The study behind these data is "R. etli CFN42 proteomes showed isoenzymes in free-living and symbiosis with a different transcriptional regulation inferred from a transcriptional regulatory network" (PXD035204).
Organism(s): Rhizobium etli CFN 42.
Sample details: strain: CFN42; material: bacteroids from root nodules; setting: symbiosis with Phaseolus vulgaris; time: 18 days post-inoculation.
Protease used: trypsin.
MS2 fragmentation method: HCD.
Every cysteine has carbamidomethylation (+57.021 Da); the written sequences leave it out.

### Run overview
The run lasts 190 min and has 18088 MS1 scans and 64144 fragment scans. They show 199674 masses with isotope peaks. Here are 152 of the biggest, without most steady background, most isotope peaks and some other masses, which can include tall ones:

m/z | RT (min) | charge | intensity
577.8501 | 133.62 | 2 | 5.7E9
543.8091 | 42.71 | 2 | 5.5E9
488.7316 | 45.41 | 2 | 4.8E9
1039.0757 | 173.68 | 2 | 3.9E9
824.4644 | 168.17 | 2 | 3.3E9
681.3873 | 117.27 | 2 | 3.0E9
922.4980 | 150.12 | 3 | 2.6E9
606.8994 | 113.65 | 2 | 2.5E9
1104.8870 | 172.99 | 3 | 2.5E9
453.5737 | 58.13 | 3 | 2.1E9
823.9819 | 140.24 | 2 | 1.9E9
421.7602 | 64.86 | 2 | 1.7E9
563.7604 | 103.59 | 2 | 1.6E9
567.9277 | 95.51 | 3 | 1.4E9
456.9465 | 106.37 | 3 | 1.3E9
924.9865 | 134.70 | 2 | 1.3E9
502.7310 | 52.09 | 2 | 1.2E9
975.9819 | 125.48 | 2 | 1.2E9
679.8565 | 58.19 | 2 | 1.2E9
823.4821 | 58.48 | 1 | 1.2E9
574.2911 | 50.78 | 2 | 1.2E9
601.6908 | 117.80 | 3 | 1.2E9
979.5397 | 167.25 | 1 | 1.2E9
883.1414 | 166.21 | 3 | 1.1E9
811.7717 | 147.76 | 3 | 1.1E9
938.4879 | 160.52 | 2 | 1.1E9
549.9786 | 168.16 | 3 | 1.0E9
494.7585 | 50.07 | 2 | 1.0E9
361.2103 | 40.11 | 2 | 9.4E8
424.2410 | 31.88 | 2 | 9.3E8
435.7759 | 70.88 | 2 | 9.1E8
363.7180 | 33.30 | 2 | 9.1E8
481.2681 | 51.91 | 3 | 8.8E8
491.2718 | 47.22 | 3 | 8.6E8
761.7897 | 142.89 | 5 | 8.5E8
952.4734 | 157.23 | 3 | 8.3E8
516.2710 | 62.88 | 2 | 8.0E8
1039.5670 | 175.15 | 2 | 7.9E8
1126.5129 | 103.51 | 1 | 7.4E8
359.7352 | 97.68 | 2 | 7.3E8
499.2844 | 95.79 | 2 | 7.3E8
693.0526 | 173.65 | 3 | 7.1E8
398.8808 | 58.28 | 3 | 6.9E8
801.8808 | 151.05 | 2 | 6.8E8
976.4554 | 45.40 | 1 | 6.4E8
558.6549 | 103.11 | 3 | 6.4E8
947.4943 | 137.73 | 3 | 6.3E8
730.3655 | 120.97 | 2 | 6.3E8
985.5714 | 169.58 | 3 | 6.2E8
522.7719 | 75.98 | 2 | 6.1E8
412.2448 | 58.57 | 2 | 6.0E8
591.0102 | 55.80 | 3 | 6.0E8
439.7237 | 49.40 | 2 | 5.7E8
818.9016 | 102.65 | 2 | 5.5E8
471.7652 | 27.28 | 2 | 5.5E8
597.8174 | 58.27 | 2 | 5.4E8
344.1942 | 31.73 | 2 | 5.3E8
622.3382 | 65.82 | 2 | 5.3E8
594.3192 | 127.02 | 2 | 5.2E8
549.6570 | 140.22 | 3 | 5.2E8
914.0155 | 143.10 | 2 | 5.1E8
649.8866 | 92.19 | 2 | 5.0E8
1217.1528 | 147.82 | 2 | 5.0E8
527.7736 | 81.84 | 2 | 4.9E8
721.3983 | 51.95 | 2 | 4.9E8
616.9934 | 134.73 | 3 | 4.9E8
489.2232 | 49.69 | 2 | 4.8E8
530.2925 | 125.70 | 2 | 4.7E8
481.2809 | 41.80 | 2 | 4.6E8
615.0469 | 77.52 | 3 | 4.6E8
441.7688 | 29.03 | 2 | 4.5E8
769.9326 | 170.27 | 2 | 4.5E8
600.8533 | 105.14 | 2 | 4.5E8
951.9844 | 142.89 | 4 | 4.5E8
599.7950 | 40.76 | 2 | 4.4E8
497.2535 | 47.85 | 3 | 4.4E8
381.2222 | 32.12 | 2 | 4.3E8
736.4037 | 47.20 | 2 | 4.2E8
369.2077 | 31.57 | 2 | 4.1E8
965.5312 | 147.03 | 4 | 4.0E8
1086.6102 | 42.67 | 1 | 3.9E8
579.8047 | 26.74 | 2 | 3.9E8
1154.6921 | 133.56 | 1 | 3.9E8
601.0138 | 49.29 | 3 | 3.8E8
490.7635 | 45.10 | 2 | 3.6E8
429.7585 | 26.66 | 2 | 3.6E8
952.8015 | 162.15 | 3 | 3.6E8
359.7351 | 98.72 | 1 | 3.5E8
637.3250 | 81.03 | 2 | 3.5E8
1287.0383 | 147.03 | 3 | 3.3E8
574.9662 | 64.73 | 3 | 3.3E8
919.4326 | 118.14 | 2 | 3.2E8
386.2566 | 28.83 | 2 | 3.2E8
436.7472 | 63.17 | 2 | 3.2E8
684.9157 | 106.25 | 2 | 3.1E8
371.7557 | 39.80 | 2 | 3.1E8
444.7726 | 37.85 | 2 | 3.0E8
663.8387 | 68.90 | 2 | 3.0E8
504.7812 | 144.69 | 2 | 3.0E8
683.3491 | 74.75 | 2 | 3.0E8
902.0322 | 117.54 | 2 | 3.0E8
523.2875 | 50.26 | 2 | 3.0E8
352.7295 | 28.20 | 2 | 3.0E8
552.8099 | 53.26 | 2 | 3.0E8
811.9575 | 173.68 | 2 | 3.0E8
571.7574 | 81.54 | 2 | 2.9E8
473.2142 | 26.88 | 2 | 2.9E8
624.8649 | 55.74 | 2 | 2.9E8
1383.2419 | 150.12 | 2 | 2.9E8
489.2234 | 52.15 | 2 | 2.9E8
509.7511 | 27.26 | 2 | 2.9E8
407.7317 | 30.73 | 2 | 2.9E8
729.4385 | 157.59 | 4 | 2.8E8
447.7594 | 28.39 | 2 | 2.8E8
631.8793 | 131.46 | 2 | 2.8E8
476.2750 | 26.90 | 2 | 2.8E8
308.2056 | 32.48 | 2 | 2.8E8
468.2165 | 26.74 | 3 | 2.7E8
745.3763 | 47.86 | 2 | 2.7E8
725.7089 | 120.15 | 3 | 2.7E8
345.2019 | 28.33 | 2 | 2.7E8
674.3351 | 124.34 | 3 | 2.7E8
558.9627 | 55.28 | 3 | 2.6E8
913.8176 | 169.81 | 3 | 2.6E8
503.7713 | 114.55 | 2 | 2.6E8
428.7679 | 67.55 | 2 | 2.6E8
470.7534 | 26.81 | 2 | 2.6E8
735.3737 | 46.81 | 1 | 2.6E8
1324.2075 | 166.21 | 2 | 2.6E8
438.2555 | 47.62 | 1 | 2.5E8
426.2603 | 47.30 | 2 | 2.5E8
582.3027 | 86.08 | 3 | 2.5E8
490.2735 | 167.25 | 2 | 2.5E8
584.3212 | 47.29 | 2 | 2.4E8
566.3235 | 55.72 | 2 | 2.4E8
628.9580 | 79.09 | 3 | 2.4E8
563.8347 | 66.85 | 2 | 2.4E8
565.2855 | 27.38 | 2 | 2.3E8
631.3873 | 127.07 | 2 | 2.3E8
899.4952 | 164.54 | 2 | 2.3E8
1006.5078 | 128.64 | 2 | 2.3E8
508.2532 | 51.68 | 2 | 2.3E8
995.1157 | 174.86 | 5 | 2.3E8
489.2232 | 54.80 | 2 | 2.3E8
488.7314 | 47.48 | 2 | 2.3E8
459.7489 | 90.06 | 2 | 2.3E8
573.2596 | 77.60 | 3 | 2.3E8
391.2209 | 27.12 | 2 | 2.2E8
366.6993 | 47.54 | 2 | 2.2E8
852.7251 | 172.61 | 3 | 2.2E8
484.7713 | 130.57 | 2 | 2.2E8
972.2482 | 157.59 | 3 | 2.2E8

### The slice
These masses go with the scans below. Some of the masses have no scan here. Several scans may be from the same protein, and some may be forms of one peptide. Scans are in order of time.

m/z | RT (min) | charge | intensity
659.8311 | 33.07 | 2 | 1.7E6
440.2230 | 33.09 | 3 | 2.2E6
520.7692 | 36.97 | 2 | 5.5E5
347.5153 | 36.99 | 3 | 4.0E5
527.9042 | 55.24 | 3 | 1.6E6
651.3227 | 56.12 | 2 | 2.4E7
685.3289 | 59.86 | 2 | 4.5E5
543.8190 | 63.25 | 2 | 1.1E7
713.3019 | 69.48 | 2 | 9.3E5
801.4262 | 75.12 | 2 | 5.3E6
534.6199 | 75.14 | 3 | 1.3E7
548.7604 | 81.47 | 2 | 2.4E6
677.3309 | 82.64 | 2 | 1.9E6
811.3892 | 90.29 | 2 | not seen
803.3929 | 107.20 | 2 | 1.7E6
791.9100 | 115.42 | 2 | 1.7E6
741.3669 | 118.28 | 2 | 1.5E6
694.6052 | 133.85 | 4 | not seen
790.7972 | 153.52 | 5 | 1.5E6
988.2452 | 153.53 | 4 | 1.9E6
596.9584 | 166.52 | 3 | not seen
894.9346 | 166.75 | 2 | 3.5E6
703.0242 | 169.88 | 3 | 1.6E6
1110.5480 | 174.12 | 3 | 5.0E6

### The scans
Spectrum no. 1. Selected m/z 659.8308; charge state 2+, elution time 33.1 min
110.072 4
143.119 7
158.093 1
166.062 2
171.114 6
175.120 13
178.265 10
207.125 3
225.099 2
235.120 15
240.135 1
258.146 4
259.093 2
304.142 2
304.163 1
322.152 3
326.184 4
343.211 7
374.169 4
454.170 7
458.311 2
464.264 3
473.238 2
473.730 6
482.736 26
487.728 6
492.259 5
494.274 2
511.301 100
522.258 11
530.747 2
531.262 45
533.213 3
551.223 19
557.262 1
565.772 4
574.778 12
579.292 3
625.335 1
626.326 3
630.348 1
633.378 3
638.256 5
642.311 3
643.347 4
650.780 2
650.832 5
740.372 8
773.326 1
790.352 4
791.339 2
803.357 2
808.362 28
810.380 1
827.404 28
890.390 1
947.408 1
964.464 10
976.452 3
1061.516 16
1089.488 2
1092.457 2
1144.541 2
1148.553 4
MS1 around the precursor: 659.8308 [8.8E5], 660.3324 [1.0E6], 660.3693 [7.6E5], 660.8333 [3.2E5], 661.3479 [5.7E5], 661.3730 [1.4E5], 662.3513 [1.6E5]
Suggested sequence: GLSPHSNDPAPAR
Assignment confidence: 0.99
Competing matches: none
From: Heme A synthase (ctaA, Q2K9W9)
Annotated peaks: 511.301 [y5]; 531.262 [y10++]; 808.362 [b8]; 827.404 [y8]; 482.736 [y9++]; 551.223 [internal PHSND]; 1061.516 [y10]; 235.120 [internal PH]; 175.120 [y1]; 574.778 [y11++]; 522.258 [y10-H2O++]; 964.464 [y9]; 740.372 [y7]; 343.211 [y3]; 143.119 [a2]; 454.170 [internal HSND]; 473.730 [y9-H2O++]; 171.114 [b2]; 650.832 [precursor-H2O++]; 492.259 [b5]; 258.146 [b3]; 326.184 [y3-NH3]; 790.352 [b8-H2O]; 565.772 [y11-H2O++]; 110.072 [immonium H]; 1148.553 [y11]; 976.452 [b10]; 464.264 [a5]; 207.125 [internal PH-CO]; 322.152 [internal SPH]; 626.326 [y6]; 579.292 [b6]; 791.339 [b8-NH3]; 304.142 [internal SPH-H2O]; 494.274 [y5-NH3]; 225.099 [internal HS]; 1144.541 [b12]; 158.093 [y1-NH3]; 240.135 [b3-H2O]; 810.380 [y8-NH3]

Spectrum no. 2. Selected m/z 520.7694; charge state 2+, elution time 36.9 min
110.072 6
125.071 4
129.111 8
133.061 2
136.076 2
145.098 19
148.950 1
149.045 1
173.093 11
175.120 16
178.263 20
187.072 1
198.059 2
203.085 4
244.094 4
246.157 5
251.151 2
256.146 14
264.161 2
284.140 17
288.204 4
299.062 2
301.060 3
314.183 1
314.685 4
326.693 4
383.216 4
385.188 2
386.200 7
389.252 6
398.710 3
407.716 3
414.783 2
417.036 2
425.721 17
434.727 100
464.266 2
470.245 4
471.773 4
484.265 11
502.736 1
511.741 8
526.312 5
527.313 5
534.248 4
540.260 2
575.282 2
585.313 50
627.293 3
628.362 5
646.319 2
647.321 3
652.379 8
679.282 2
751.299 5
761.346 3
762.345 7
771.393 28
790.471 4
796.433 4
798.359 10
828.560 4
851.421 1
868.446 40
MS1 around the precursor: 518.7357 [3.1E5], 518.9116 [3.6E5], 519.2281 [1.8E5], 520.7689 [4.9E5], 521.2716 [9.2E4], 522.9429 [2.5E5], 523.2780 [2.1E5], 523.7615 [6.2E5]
Suggested sequence: TAPWTTHAR
Assignment confidence: 0.99
Competing matches: none
From: Heme A synthase (ctaA, Q2K9W9)
Annotated peaks: 434.727 [y7++]; 585.313 [y5]; 868.446 [y7]; 771.393 [y6]; 145.098 [a2]; 284.140 [internal PW]; 425.721 [y7-H2O++]; 175.120 [y1]; 256.146 [internal PW-CO]; 484.265 [y4]; 173.093 [b2]; 386.200 [y6++]; 110.072 [immonium H]; 246.157 [y2]; 383.216 [y3]; 470.245 [y8++]; 385.188 [internal PWT]; 851.421 [y7-NH3]

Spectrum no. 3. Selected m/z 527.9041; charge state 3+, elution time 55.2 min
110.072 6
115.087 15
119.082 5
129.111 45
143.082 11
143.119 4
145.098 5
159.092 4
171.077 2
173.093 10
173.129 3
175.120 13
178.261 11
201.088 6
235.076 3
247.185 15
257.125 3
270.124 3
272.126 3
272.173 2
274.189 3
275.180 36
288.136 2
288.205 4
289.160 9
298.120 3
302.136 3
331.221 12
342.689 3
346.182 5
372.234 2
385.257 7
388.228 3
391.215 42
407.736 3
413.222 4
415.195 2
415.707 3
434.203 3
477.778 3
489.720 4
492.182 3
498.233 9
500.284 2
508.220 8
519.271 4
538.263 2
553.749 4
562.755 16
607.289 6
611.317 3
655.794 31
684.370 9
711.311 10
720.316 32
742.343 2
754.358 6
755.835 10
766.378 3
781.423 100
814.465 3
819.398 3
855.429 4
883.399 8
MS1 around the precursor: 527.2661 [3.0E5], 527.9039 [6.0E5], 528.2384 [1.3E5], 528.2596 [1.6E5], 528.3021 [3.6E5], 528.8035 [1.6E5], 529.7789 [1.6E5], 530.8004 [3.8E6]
Suggested sequence: AAEWEQEEYDRR
Assignment confidence: 0.99
Competing matches: none
From: Glutamine synthetase protein (glnA3, Q2K682)
Annotated peaks: 720.316 [y10++]; 655.794 [y9++]; 562.755 [y8++]; 115.087 [a2]; 175.120 [y1]; 331.221 [y2]; 143.082 [b2]; 711.311 [y10-H2O++]; 755.835 [y11++]; 498.233 [y7++]; 553.749 [y8-H2O++]; 159.092 [immonium W]; 489.720 [y7-NH3++]; 434.203 [y6++]; 272.126 [b3]

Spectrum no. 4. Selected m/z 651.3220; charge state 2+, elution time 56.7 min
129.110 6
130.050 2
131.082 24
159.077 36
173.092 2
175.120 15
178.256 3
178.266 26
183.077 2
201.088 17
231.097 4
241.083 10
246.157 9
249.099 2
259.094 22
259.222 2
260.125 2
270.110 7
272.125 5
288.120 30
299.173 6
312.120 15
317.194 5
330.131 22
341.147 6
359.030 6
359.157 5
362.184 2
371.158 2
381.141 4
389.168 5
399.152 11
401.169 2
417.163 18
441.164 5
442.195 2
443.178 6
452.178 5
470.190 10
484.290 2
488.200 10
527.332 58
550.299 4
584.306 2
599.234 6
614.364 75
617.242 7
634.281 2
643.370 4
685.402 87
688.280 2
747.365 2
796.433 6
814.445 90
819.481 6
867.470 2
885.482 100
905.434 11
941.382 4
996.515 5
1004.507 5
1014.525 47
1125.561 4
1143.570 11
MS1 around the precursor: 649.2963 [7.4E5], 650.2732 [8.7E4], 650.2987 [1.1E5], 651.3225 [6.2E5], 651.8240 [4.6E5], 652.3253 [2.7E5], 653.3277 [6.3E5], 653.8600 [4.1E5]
Suggested sequence: SAEEAEASPLAAR
Assignment confidence: 0.99
Competing matches: none
From: Nitrogen fixation protein (nifUch1, Q2KD83)
Annotated peaks: 885.482 [y9]; 814.445 [y8]; 685.402 [y7]; 614.364 [y6]; 527.332 [y5]; 1014.525 [y10]; 159.077 [b2]; 288.120 [b3]; 131.082 [a2]; 330.131 [internal AEE]; 259.094 [internal EE]; 417.163 [b4]; 201.088 [internal AE]; 175.120 [y1]; 312.120 [internal AEE-H2O]; 1143.570 [y11]; 399.152 [b4-H2O]; 241.083 [internal EE-H2O]; 488.200 [b5]; 470.190 [b5-H2O]; 246.157 [y2]; 270.110 [b3-H2O]; 617.242 [b6]; 796.433 [y8-H2O]; 299.173 [y6-NH3++]; 599.234 [b6-H2O]; 996.515 [y10-H2O]; 272.125 [internal AEA]; 389.168 [a4]; 359.157 [internal AEAS]; 317.194 [y3]; 231.097 [internal EE-CO]; 1125.561 [y11-H2O]; 867.470 [y9-H2O]; 401.169 [internal AEEA]; 688.280 [b7]; 260.125 [a3]; 173.092 [internal AE-CO]; 183.077 [internal AE-H2O]

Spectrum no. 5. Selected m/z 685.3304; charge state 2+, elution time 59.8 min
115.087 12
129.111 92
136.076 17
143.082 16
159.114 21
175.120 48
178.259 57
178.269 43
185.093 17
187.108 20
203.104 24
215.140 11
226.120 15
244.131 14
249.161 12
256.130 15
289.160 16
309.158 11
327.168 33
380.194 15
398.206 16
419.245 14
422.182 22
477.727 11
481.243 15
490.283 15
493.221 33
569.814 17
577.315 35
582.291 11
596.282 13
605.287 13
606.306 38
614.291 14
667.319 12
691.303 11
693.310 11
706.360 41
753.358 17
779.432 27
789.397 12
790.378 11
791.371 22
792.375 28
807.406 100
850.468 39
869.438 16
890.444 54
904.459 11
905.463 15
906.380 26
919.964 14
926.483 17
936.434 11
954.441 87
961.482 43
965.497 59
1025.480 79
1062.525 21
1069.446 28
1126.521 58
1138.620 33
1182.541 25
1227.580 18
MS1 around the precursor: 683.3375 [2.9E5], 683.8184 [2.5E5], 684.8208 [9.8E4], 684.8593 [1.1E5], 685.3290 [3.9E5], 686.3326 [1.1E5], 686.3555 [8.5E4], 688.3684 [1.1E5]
Suggested sequence: AATTAM[Oxidation]TESAMLR
Assignment confidence: 0.99
Competing matches: none
From: Glutamine synthetase protein (glnA3, Q2K682)
Annotated peaks: 807.406 [y7]; 954.441 [y8]; 1025.480 [y9]; 1126.521 [y10]; 890.444 [y8-CH4SO]; 175.120 [y1]; 961.482 [y9-CH4SO]; 706.360 [y6]; 577.315 [y5]; 327.168 [b4-H2O]; 1062.525 [y10-CH4SO]; 1227.580 [y11]; 143.082 [b2]; 398.206 [b5-H2O]; 490.283 [y4]; 226.120 [b3-H2O]; 614.291 [y11++]; 419.245 [y3]; 244.131 [b3]; 605.287 [y11-H2O++]; 115.087 [a2]; 789.397 [y7-H2O]; 790.378 [y7-NH3]; 582.291 [y11-CH4SO++]; 477.727 [y8++]; 936.434 [y8-H2O]

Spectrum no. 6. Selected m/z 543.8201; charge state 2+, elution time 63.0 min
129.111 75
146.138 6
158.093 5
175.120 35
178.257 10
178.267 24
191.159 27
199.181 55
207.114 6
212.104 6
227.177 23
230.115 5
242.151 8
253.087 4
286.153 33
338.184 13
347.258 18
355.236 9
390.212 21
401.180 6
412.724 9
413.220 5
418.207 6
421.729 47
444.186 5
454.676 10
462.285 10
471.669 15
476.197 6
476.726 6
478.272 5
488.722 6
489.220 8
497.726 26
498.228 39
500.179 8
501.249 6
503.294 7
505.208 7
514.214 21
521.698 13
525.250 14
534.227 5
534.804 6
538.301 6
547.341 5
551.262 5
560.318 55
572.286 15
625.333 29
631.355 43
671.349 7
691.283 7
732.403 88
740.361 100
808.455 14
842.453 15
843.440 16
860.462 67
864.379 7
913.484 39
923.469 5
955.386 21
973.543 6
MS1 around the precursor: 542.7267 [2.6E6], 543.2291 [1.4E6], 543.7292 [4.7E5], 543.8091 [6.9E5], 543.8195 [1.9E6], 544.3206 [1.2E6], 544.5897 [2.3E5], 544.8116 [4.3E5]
Suggested sequence: LLQTAGINTR
Assignment confidence: 0.99
Competing matches: none
From: Cystathionine beta-lyase protein (metC, Q2K901)
Annotated peaks: 732.403 [y7]; 860.462 [y8]; 199.181 [a2]; 560.318 [y5]; 421.729 [y8-H2O++]; 631.355 [y6]; 175.120 [y1]; 227.177 [b2]; 390.212 [y3]; 843.440 [y8-NH3]; 842.453 [y8-H2O]; 355.236 [b3]; 242.151 [internal LQ]; 503.294 [y4]; 212.104 [internal QT-H2O]; 973.543 [y9]; 478.272 [y9-H2O++]; 158.093 [y1-NH3]; 230.115 [internal QT]

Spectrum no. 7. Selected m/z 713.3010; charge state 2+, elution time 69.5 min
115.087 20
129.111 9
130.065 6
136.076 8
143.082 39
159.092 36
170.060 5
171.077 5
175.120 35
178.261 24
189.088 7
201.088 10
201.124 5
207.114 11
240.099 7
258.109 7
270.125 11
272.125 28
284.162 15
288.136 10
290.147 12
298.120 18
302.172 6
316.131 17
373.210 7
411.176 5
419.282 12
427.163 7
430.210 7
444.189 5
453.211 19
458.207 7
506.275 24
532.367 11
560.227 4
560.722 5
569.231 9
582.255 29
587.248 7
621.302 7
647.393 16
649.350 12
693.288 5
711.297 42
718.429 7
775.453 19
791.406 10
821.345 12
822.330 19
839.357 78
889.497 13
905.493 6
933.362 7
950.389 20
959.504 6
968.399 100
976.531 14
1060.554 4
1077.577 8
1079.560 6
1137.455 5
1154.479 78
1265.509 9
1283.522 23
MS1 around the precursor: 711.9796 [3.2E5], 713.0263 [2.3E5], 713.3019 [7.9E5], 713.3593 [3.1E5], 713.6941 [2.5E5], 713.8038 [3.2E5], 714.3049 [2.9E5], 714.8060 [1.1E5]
Compared with scan 3, the neutral mass is about 156.10 Da lighter. Shared peaks include scan 3's b2, b3 and y1.
Suggested sequence: AAEWEQEEYDR
Assignment confidence: 0.99
Competing matches: none
From: Glutamine synthetase protein (glnA3, Q2K682)
Annotated peaks: 968.399 [y7]; 839.357 [y6]; 1154.479 [y8]; 711.297 [y5]; 143.082 [b2]; 159.092 [immonium W]; 175.120 [y1]; 582.255 [y4]; 272.125 [b3]; 1283.522 [y9]; 115.087 [a2]; 950.389 [y7-H2O]; 453.211 [y3]; 822.330 [y6-NH3]; 298.120 [internal EW-H2O]; 316.131 [internal EW]; 821.345 [y6-H2O]; 290.147 [y2]; 201.088 [internal AE]; 288.136 [internal EW-CO]; 1265.509 [y9-H2O]; 136.076 [immonium Y]; 458.207 [b4]; 587.248 [b5]; 258.109 [internal EQ]; 240.099 [internal EQ-H2O]; 430.210 [a4]; 411.176 [y6-H2O++]; 1137.455 [y8-NH3]; 693.288 [y5-H2O]; 444.189 [internal WEQ]

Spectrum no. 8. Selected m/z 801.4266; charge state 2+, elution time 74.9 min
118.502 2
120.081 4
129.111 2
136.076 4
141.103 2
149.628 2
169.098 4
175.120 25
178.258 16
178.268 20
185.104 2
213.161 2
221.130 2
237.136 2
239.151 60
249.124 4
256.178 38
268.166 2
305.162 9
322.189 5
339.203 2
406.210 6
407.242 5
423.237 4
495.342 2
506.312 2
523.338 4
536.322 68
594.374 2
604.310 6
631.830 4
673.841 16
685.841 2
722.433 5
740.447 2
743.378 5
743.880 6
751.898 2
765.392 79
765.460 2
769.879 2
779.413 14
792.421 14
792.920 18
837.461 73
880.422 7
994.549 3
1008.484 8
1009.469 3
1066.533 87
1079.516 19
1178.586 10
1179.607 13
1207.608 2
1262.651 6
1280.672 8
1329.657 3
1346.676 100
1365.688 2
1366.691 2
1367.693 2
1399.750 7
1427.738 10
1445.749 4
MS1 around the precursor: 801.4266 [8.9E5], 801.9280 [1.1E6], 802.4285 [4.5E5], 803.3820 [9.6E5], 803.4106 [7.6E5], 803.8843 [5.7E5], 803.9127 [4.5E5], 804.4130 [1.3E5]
Suggested sequence: VRPAVAQDGGDITFR
Assignment confidence: 0.99
Competing matches: none
From: Nitrogen fixation protein (nifUch1, Q2KD83)
Annotated peaks: 1346.676 [y13]; 1066.533 [b11]; 765.392 [y7]; 837.461 [b8]; 536.322 [y4]; 239.151 [b2-NH3]; 256.178 [b2]; 175.120 [y1]; 1079.516 [y10]; 792.920 [precursor-NH3++]; 673.841 [y13++]; 792.421 [precursor-H2O++]; 1179.607 [b12]; 1427.738 [b14]; 1178.586 [y11]; 305.162 [y2-NH3]; 1280.672 [b13]; 1008.484 [y9]; 880.422 [y8]; 1262.651 [b13-H2O]; 406.210 [y3-NH3]; 743.880 [y14-NH3++ 13C]; 722.433 [b7]; 407.242 [b4-NH3]; 322.189 [y2]; 743.378 [y14-NH3++]; 169.098 [internal PA]; 120.081 [immonium F]; 523.338 [b5]; 631.830 [b13-H2O++]; 249.124 [internal TF]; 423.237 [y3]; 1329.657 [y13-NH3]; 506.312 [b5-NH3]; 221.130 [internal TF-CO]; 594.374 [b6]; 268.166 [internal PAV]; 141.103 [internal PA-CO]; 495.342 [a5]; 339.203 [internal PAVA]; 751.898 [y14++]

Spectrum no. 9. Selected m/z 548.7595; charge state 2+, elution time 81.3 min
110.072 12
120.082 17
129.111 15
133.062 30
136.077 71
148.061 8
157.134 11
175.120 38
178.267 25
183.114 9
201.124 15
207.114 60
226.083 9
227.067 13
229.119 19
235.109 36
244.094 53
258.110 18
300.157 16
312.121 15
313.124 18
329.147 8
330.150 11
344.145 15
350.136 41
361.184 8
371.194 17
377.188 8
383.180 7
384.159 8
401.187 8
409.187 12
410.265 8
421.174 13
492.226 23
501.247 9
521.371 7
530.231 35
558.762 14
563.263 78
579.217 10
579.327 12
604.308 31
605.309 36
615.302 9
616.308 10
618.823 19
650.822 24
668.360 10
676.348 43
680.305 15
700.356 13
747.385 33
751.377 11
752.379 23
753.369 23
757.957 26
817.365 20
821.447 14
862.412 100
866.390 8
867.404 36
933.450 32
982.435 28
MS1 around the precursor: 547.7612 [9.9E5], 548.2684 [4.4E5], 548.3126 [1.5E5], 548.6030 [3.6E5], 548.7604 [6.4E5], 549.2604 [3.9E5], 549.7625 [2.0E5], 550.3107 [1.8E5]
Suggested sequence: YADALAMADR
Assignment confidence: 0.99
Competing matches: none
From: Glutamine synthetase protein (glnA3, Q2K682)
Annotated peaks: 862.412 [y8]; 563.263 [y5]; 136.077 [immonium Y]; 207.114 [a2]; 676.348 [y6]; 350.136 [b3]; 175.120 [y1]; 235.109 [b2]; 747.385 [y7]; 933.450 [y9]; 492.226 [y4]; 258.110 [internal ADA]; 371.194 [internal ADAL]; 300.157 [internal DAL]; 421.174 [b4]; 361.184 [y3]

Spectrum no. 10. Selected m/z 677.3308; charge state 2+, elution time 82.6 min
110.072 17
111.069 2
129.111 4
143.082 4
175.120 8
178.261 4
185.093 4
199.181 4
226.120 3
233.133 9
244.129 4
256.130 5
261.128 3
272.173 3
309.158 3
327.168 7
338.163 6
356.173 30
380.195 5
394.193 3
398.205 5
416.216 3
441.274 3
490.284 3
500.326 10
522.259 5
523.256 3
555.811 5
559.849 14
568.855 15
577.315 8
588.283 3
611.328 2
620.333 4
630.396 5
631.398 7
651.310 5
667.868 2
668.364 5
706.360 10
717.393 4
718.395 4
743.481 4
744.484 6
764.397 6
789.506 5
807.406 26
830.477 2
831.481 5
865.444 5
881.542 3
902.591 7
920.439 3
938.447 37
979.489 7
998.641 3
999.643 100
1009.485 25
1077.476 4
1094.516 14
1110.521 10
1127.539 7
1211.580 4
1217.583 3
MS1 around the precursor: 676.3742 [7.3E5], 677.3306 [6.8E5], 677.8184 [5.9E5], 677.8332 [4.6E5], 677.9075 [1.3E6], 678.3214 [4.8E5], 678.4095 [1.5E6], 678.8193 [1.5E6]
Relative to scan 5, this peptide measures about 16.00 Da lighter. The peaks in common include that scan's b2, b3, y1, y4, y5, y6 and y7. Shifted by that mass: scan 5's y8 to 938.447, y9 to 1009.485, y11 to 1211.580.
Suggested sequence: AATTAMTESAMLR
Assignment confidence: 0.99
Competing matches: none
From: Glutamine synthetase protein (glnA3, Q2K682)
Annotated peaks: 938.447 [y8]; 807.406 [y7]; 1009.485 [y9]; 706.360 [y6]; 175.120 [y1]; 577.315 [y5]; 327.168 [b4-H2O]; 398.205 [b5-H2O]; 143.082 [b2]; 244.129 [b3]; 1211.580 [y11]; 490.284 [y4]; 226.120 [b3-H2O]; 920.439 [y8-H2O]; 416.216 [b5]

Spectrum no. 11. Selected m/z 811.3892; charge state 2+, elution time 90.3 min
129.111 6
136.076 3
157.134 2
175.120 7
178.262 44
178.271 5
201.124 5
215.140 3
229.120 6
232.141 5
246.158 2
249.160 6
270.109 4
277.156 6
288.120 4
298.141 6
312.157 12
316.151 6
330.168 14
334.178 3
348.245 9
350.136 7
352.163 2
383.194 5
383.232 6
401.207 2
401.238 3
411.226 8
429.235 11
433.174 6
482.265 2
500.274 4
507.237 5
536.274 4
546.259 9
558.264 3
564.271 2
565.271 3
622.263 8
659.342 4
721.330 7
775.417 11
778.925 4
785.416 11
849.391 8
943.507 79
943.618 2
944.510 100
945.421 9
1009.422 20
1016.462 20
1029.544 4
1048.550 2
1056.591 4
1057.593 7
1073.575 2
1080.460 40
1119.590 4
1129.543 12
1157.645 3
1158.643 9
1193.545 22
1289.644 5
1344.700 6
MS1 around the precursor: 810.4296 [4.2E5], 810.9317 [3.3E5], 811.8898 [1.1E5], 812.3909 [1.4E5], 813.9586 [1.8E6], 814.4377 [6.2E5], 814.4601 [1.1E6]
Suggested sequence: IDTVLACQVDM[Oxidation]QGR
Assignment confidence: 0.99
Competing matches: none
From: Glutamine synthetase protein (glnA3, Q2K682)
Annotated peaks: 1080.460 [y9]; 1193.545 [y10]; 1009.422 [y8]; 1016.462 [y9-CH4SO]; 330.168 [b3]; 312.157 [b3-H2O]; 1129.543 [y10-CH4SO]; 429.235 [b4]; 945.421 [y8-CH4SO]; 849.391 [y7]; 411.226 [b4-H2O]; 622.263 [y5]; 175.120 [y1]; 721.330 [y6]; 229.120 [b2]; 316.151 [internal DTV]; 298.141 [internal DTV-H2O]; 507.237 [y4]; 201.124 [a2]; 232.141 [y2]; 558.264 [y5-CH4SO]; 401.238 [a4]

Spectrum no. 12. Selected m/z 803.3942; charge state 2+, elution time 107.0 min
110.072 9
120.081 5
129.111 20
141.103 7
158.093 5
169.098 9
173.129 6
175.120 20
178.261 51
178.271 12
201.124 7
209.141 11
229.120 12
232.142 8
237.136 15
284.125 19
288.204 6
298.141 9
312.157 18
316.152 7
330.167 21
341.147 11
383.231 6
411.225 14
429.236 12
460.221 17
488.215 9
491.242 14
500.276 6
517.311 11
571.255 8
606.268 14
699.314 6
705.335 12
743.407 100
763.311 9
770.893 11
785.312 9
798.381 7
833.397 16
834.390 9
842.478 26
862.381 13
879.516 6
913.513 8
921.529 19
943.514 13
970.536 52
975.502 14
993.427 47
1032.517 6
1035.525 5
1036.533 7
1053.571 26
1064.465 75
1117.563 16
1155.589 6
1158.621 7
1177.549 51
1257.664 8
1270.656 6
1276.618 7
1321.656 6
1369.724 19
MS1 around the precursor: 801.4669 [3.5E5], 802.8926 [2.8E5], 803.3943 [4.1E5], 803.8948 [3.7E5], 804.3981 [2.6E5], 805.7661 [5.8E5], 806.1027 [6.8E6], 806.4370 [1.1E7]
Against scan 11, this peptide measures about 15.99 Da lighter. Shared peaks include that scan's b2, b3, b4, y1 and y2. Moved by the same mass: that scan's y4 to 491.242, y5 to 606.268, y6 to 705.335, y7 to 833.397, y8 to 993.427.
Suggested sequence: IDTVLACQVDMQGR
Assignment confidence: 0.99
Competing matches: none
From: Glutamine synthetase protein (glnA3, Q2K682)
Annotated peaks: 1064.465 [y9]; 1177.549 [y10]; 993.427 [y8]; 330.167 [b3]; 175.120 [y1]; 312.157 [b3-H2O]; 833.397 [y7]; 606.268 [y5]; 491.242 [y4]; 411.225 [b4-H2O]; 429.236 [b4]; 705.335 [y6]; 229.120 [b2]; 488.215 [y8-H2O++]; 298.141 [internal DTV-H2O]; 232.142 [y2]; 316.152 [internal DTV]; 201.124 [a2]; 1276.618 [y11]; 158.093 [y1-NH3]

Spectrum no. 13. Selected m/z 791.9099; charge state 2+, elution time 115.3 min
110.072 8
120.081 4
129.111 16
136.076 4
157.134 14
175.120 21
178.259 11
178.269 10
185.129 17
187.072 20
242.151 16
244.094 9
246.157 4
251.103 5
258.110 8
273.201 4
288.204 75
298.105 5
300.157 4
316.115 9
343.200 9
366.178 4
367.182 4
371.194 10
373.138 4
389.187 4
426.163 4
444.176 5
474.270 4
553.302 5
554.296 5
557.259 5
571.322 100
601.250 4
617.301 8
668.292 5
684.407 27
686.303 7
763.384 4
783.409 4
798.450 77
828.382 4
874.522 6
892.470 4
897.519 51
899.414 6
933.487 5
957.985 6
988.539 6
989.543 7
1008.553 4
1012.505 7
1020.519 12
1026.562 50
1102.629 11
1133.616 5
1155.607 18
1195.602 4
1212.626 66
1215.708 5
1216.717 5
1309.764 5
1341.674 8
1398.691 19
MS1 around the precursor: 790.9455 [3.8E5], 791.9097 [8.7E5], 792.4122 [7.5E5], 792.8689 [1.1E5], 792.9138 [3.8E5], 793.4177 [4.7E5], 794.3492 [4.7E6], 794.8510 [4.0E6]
Suggested sequence: LAGEGEEVNLPADLR
Assignment confidence: 0.99
Competing matches: none
From: Probable nitrilotriacetate monooxygenase component B protein (RHE_PF00197, Q2JZ98)
Annotated peaks: 571.322 [y5]; 798.450 [y7]; 288.204 [y2]; 1212.626 [y11]; 897.519 [y8]; 1026.562 [y9]; 684.407 [y6]; 175.120 [y1]; 187.072 [internal GE]; 1398.691 [y13]; 1155.607 [y10]; 185.129 [b2]; 242.151 [b3]; 157.134 [a2]; 371.194 [b4]; 316.115 [internal EGE]; 343.200 [a4]; 244.094 [internal GEG]; 258.110 [internal AGE]; 1341.674 [y12]; 1012.505 [b10]; 686.303 [b7]; 899.414 [b9]; 668.292 [b7-H2O]; 557.259 [b6]; 554.296 [y5-NH3]; 298.105 [internal EGE-H2O]; 474.270 [y4]; 1195.602 [y11-NH3]; 300.157 [internal ADL]; 373.138 [internal GEGE]; 1008.553 [y9-H2O]

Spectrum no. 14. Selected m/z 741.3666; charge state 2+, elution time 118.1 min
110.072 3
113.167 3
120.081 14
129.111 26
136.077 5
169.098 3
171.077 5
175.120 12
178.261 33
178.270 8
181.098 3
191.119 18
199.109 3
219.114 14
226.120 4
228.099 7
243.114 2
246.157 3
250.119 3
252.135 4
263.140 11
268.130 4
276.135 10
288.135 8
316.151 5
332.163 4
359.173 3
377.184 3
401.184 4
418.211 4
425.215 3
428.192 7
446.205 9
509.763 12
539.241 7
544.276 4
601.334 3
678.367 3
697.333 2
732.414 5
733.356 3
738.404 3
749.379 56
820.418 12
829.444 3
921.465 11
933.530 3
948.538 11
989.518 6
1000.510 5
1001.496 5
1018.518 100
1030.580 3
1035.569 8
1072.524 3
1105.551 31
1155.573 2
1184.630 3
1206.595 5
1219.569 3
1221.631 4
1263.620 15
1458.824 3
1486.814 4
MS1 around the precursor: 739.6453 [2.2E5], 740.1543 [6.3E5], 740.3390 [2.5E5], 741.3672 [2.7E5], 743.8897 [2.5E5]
Suggested sequence: AFGTSPTAPLGFCR
Assignment confidence: 0.99
Competing matches: none
From: Probable nitrilotriacetate monooxygenase component B protein (RHE_PF00197, Q2JZ98)
Annotated peaks: 1018.518 [y9]; 749.379 [y6]; 1105.551 [y10]; 191.119 [a2]; 1263.620 [y12]; 120.081 [immonium F]; 219.114 [b2]; 175.120 [y1]; 509.763 [y9++]; 820.418 [y7]; 921.465 [y8]; 276.135 [b3]; 446.205 [b5-H2O]; 539.241 [y4]; 1001.496 [y9-NH3]; 1000.510 [b11]; 1206.595 [y11]; 544.276 [y10-H2O++]; 359.173 [b4-H2O]; 169.098 [internal AP]; 199.109 [internal PT]; 733.356 [b8]; 377.184 [b4]; 181.098 [internal PT-H2O]; 697.333 [y13-NH3++]

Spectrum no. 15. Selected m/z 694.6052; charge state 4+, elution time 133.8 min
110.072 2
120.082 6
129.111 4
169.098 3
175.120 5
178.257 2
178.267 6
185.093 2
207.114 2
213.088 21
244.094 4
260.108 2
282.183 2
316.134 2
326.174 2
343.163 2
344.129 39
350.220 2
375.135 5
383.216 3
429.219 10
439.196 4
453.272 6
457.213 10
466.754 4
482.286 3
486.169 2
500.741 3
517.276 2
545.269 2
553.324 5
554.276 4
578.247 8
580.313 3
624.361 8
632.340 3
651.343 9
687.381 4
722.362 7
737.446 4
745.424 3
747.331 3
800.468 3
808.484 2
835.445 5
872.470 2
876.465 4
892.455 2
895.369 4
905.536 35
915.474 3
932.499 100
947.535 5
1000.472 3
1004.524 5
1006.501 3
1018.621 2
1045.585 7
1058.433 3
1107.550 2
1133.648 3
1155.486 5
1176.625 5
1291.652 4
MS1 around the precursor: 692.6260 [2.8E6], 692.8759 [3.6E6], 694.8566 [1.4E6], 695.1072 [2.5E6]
Suggested sequence: IVHTEAPGSNTFEMQDIPAIAAVAHR
Assignment confidence: 0.99
Competing matches: none
From: Cystathionine beta-lyase protein (metC, Q2K901)
Annotated peaks: 905.536 [y9]; 651.343 [b6]; 624.361 [y6]; 453.272 [y9++]; 120.082 [immonium F]; 375.135 [internal MQD]; 553.324 [y5]; 175.120 [y1]; 554.276 [b11++]; 737.446 [y7]; 439.196 [internal HTEA]; 383.216 [y3]; 1133.648 [y11]; 482.286 [y4]; 1006.501 [b10]; 580.313 [b5]; 1018.621 [y10]; 545.269 [b11-H2O++]; 808.484 [y8]; 110.072 [immonium H]; 282.183 [internal IPA]; 350.220 [b3]; 892.455 [b9]; 326.174 [internal DIP]; 1107.550 [b11]

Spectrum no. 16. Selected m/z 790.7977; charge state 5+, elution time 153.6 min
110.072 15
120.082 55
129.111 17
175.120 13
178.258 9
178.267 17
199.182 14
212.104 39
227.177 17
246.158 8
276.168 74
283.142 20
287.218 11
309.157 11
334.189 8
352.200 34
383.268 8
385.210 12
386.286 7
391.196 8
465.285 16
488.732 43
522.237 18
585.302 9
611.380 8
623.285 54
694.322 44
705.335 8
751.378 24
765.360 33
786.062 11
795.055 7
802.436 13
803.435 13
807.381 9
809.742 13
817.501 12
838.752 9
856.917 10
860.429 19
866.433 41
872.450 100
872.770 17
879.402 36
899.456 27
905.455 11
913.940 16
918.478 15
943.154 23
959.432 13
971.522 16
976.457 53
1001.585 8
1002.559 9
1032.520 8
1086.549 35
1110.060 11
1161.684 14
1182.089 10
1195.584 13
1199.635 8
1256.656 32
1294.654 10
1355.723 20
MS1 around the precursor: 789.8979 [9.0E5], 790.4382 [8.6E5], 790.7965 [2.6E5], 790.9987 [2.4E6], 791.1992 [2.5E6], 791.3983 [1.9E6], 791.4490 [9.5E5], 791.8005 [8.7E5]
Suggested sequence: LTHIGNDPFNYHGFVNPPVVHASTVLFPNAATMDTR
Assignment confidence: 0.99
Competing matches: none
From: Cystathionine beta-lyase protein (metC, Q2K901)
Annotated peaks: 276.168 [y2]; 120.082 [immonium F]; 623.285 [y5]; 976.457 [y9]; 694.322 [y6]; 488.732 [y9++]; 866.433 [y16++]; 212.104 [internal NP]; 879.402 [y8]; 352.200 [b3]; 765.360 [y7]; 751.378 [b7]; 943.154 [b26+++]; 283.142 [internal PNA]; 522.237 [y4]; 465.285 [b4]; 913.940 [b16++]; 110.072 [immonium H]; 809.742 [b22+++]; 959.432 [y9-NH3]; 175.120 [y1]; 786.062 [b21+++]; 905.455 [b25+++]; 309.157 [internal NPP]; 1110.060 [b20++]; 856.917 [b15++]; 838.752 [b23+++]; 807.381 [b14++]; 391.196 [y3]; 334.189 [b3-H2O]; 705.335 [b12++]
Probable second peptide in the scan: LIVGLDVPTIGEAER, 2+, precursor 791.45. Ions: 227.177 [b2]; 383.268 [b4]; 611.380 [b6]; 872.450 [y8]; 971.522 [y9]; 1086.549 [y10]; 1199.635 [y11]; 1256.656 [y12]; 1355.723 [y13]

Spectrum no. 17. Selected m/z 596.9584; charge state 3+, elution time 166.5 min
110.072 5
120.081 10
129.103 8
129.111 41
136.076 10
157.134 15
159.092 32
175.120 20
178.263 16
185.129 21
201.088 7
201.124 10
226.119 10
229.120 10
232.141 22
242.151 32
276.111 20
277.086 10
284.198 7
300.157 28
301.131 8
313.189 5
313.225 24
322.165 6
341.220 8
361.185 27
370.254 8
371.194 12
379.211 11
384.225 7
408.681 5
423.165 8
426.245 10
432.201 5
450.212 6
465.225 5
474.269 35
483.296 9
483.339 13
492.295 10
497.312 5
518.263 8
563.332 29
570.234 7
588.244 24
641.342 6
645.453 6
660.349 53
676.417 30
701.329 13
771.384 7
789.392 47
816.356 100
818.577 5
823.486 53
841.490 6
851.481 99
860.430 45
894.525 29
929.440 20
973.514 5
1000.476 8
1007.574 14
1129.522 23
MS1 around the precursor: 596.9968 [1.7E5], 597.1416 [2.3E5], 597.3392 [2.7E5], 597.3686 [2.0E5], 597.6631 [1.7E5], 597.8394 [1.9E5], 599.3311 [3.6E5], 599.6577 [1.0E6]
Suggested sequence: HYESALDIAEWLEGR
Assignment confidence: 0.99
Competing matches: none
From: Cystathionine beta-lyase protein (metC, Q2K901)
Annotated peaks: 816.356 [b7]; 660.349 [y5]; 789.392 [y6]; 860.430 [y7]; 474.269 [y4]; 159.092 [immonium W]; 300.157 [internal ALD]; 361.185 [y3]; 588.244 [b5]; 1129.522 [b10]; 232.141 [y2]; 175.120 [y1]; 929.440 [b8]; 701.329 [b6]; 136.076 [immonium Y]; 229.120 [internal LD]; 201.124 [internal LD-CO]; 1000.476 [b9]; 301.131 [b2]; 201.088 [internal AE]; 771.384 [y6-H2O]; 570.234 [b5-H2O]; 322.165 [y5-NH3++]; 408.681 [b7++]; 110.072 [immonium H]; 465.225 [b8++]; 973.514 [y8]
Probable second peptide in the scan: ALGVPLTAFFR, 2+, precursor 596.35. Ions: 185.129 [b2]; 242.151 [b3]; 341.220 [b4]; 641.342 [y5]; 851.481 [y7]; 1007.574 [y9]

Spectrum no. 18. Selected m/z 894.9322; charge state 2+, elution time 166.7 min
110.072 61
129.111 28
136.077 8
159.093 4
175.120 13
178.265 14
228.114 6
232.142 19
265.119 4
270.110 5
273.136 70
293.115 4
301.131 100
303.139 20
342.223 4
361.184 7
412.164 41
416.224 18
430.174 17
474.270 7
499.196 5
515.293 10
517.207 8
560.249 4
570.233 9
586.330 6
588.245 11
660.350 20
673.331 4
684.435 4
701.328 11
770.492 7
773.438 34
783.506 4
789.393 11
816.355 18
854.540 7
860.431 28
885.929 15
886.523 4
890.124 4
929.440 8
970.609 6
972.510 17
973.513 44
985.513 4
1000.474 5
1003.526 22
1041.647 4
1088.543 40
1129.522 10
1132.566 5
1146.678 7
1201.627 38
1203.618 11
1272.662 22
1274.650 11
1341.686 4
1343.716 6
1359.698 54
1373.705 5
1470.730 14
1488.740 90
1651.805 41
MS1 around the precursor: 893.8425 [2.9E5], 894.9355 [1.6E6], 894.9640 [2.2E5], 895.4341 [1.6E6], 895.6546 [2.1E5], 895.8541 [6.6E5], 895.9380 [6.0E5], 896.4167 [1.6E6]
The same neutral mass as scan 17, at another charge and at about the same time. Shared peaks include that scan's y1, y2, y3, y4, y5, y6, y7 and y8.
Suggested sequence: HYESALDIAEWLEGR
Assignment confidence: 0.99
Competing matches: none
From: Cystathionine beta-lyase protein (metC, Q2K901)
Annotated peaks: 301.131 [b2]; 1488.740 [y13]; 273.136 [a2]; 110.072 [immonium H]; 1359.698 [y12]; 973.513 [y8]; 1651.805 [y14]; 412.164 [b3-H2O]; 1088.543 [y9]; 1201.627 [y10]; 860.431 [y7]; 1272.662 [y11]; 660.350 [y5]; 232.142 [y2]; 816.355 [b7]; 430.174 [b3]; 885.929 [precursor-H2O++]; 1470.730 [y13-H2O]; 175.120 [y1]; 789.393 [y6]; 588.245 [b5]; 701.328 [b6]; 1129.522 [b10]; 570.233 [b5-H2O]; 517.207 [b4]; 136.077 [immonium Y]; 929.440 [b8]; 474.270 [y4]; 361.184 [y3]; 1000.474 [b9]; 499.196 [b4-H2O]; 560.249 [a5]; 159.093 [immonium W]; 293.115 [internal YE]; 265.119 [internal YE-CO]; 673.331 [a6]; 1341.686 [y12-H2O]

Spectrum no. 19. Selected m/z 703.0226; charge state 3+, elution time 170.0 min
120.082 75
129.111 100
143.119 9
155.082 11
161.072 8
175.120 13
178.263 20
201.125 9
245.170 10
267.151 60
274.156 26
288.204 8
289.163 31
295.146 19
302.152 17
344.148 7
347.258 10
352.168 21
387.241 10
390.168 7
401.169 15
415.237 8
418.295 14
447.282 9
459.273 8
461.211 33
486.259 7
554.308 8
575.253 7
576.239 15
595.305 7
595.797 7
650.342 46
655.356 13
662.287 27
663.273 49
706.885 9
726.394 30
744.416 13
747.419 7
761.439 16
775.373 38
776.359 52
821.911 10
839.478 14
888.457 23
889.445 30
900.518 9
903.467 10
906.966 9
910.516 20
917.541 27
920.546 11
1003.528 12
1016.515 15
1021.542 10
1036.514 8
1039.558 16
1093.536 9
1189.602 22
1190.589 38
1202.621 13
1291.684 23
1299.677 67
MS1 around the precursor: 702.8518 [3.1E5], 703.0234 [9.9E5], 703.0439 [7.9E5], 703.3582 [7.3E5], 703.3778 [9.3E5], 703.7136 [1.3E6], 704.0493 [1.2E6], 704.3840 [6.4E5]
Suggested sequence: FFGIDDLPYEAIATHELR
Assignment confidence: 0.99
Competing matches: none
From: Probable nitrilotriacetate monooxygenase component B protein (RHE_PF00197, Q2JZ98)
Annotated peaks: 120.082 [immonium F]; 1299.677 [y11]; 267.151 [a2]; 650.342 [y11++]; 726.394 [y6]; 352.168 [b3]; 910.516 [y8]; 295.146 [b2]; 1039.558 [y9]; 401.169 [internal GIDD]; 839.478 [y7]; 655.356 [y5]; 175.120 [y1]; 1202.621 [y10]; 1021.542 [y9-H2O]; 821.911 [y14++]; 906.966 [y16++]; 706.885 [y12++]; 288.204 [y2]; 554.308 [y4]; 390.168 [internal PYE]; 344.148 [internal IDD]

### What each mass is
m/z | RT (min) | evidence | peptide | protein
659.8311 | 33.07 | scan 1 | GLSPHSNDPAPAR | ctaA
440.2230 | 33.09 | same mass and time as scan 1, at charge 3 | GLSPHSNDPAPAR | ctaA
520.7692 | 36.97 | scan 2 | TAPWTTHAR | ctaA
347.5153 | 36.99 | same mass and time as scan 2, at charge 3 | TAPWTTHAR | ctaA
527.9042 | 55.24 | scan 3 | AAEWEQEEYDRR | glnA3
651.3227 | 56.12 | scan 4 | SAEEAEASPLAAR | nifUch1
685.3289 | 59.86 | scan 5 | AATTAM[Oxidation]TESAMLR | glnA3
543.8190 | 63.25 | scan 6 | LLQTAGINTR | metC
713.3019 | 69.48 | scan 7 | AAEWEQEEYDR | glnA3
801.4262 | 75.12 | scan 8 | VRPAVAQDGGDITFR | nifUch1
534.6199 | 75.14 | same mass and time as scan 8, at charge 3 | VRPAVAQDGGDITFR | nifUch1
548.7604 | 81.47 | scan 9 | YADALAMADR | glnA3
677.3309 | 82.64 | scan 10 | AATTAMTESAMLR | glnA3
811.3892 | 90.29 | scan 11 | IDTVLACQVDM[Oxidation]QGR | glnA3
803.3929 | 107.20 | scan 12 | IDTVLACQVDMQGR | glnA3
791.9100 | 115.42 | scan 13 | LAGEGEEVNLPADLR | Probable nitrilotriacetate monooxygenase component B protein (Q2JZ98)
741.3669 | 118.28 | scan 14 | AFGTSPTAPLGFCR | Probable nitrilotriacetate monooxygenase component B protein (Q2JZ98)
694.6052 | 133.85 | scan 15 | IVHTEAPGSNTFEMQDIPAIAAVAHR | metC
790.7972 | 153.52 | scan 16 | LTHIGNDPFNYHGFVNPPVVHASTVLFPNAATMDTR | metC
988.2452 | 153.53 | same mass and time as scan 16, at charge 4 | LTHIGNDPFNYHGFVNPPVVHASTVLFPNAATMDTR | metC
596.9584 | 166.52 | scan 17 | HYESALDIAEWLEGR | metC
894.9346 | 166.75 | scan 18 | HYESALDIAEWLEGR | metC
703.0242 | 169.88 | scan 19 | FFGIDDLPYEAIATHELR | Probable nitrilotriacetate monooxygenase component B protein (Q2JZ98)
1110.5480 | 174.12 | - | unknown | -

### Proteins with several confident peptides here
- Scans 1 and 2: 2 peptides of Heme A synthase (ctaA, Q2K9W9). These scans cover residues 194-206 and 295-303 of its 367 residues.
- Scans 3, 5, 7, 9, 10, 11 and 12: 5 peptides of Glutamine synthetase protein (glnA3, Q2K682). These scans cover residues 19-32, 218-227, 405-417 and 431-442 of its 455 residues.
- Scans 4 and 8: 2 peptides of Nitrogen fixation protein (nifUch1, Q2KD83). These scans cover residues 32-44 and 128-142 of its 188 residues.
- Scans 6, 15, 16, 17 and 18: 4 peptides of Cystathionine beta-lyase protein (metC, Q2K901). These scans cover residues 7-52, 152-177 and 266-280 of its 396 residues.
- Scans 13, 14 and 19: 3 peptides of Probable nitrilotriacetate monooxygenase component B protein (RHE_PF00197, Q2JZ98). These scans cover residues 146-159 and 252-284 of its 330 residues.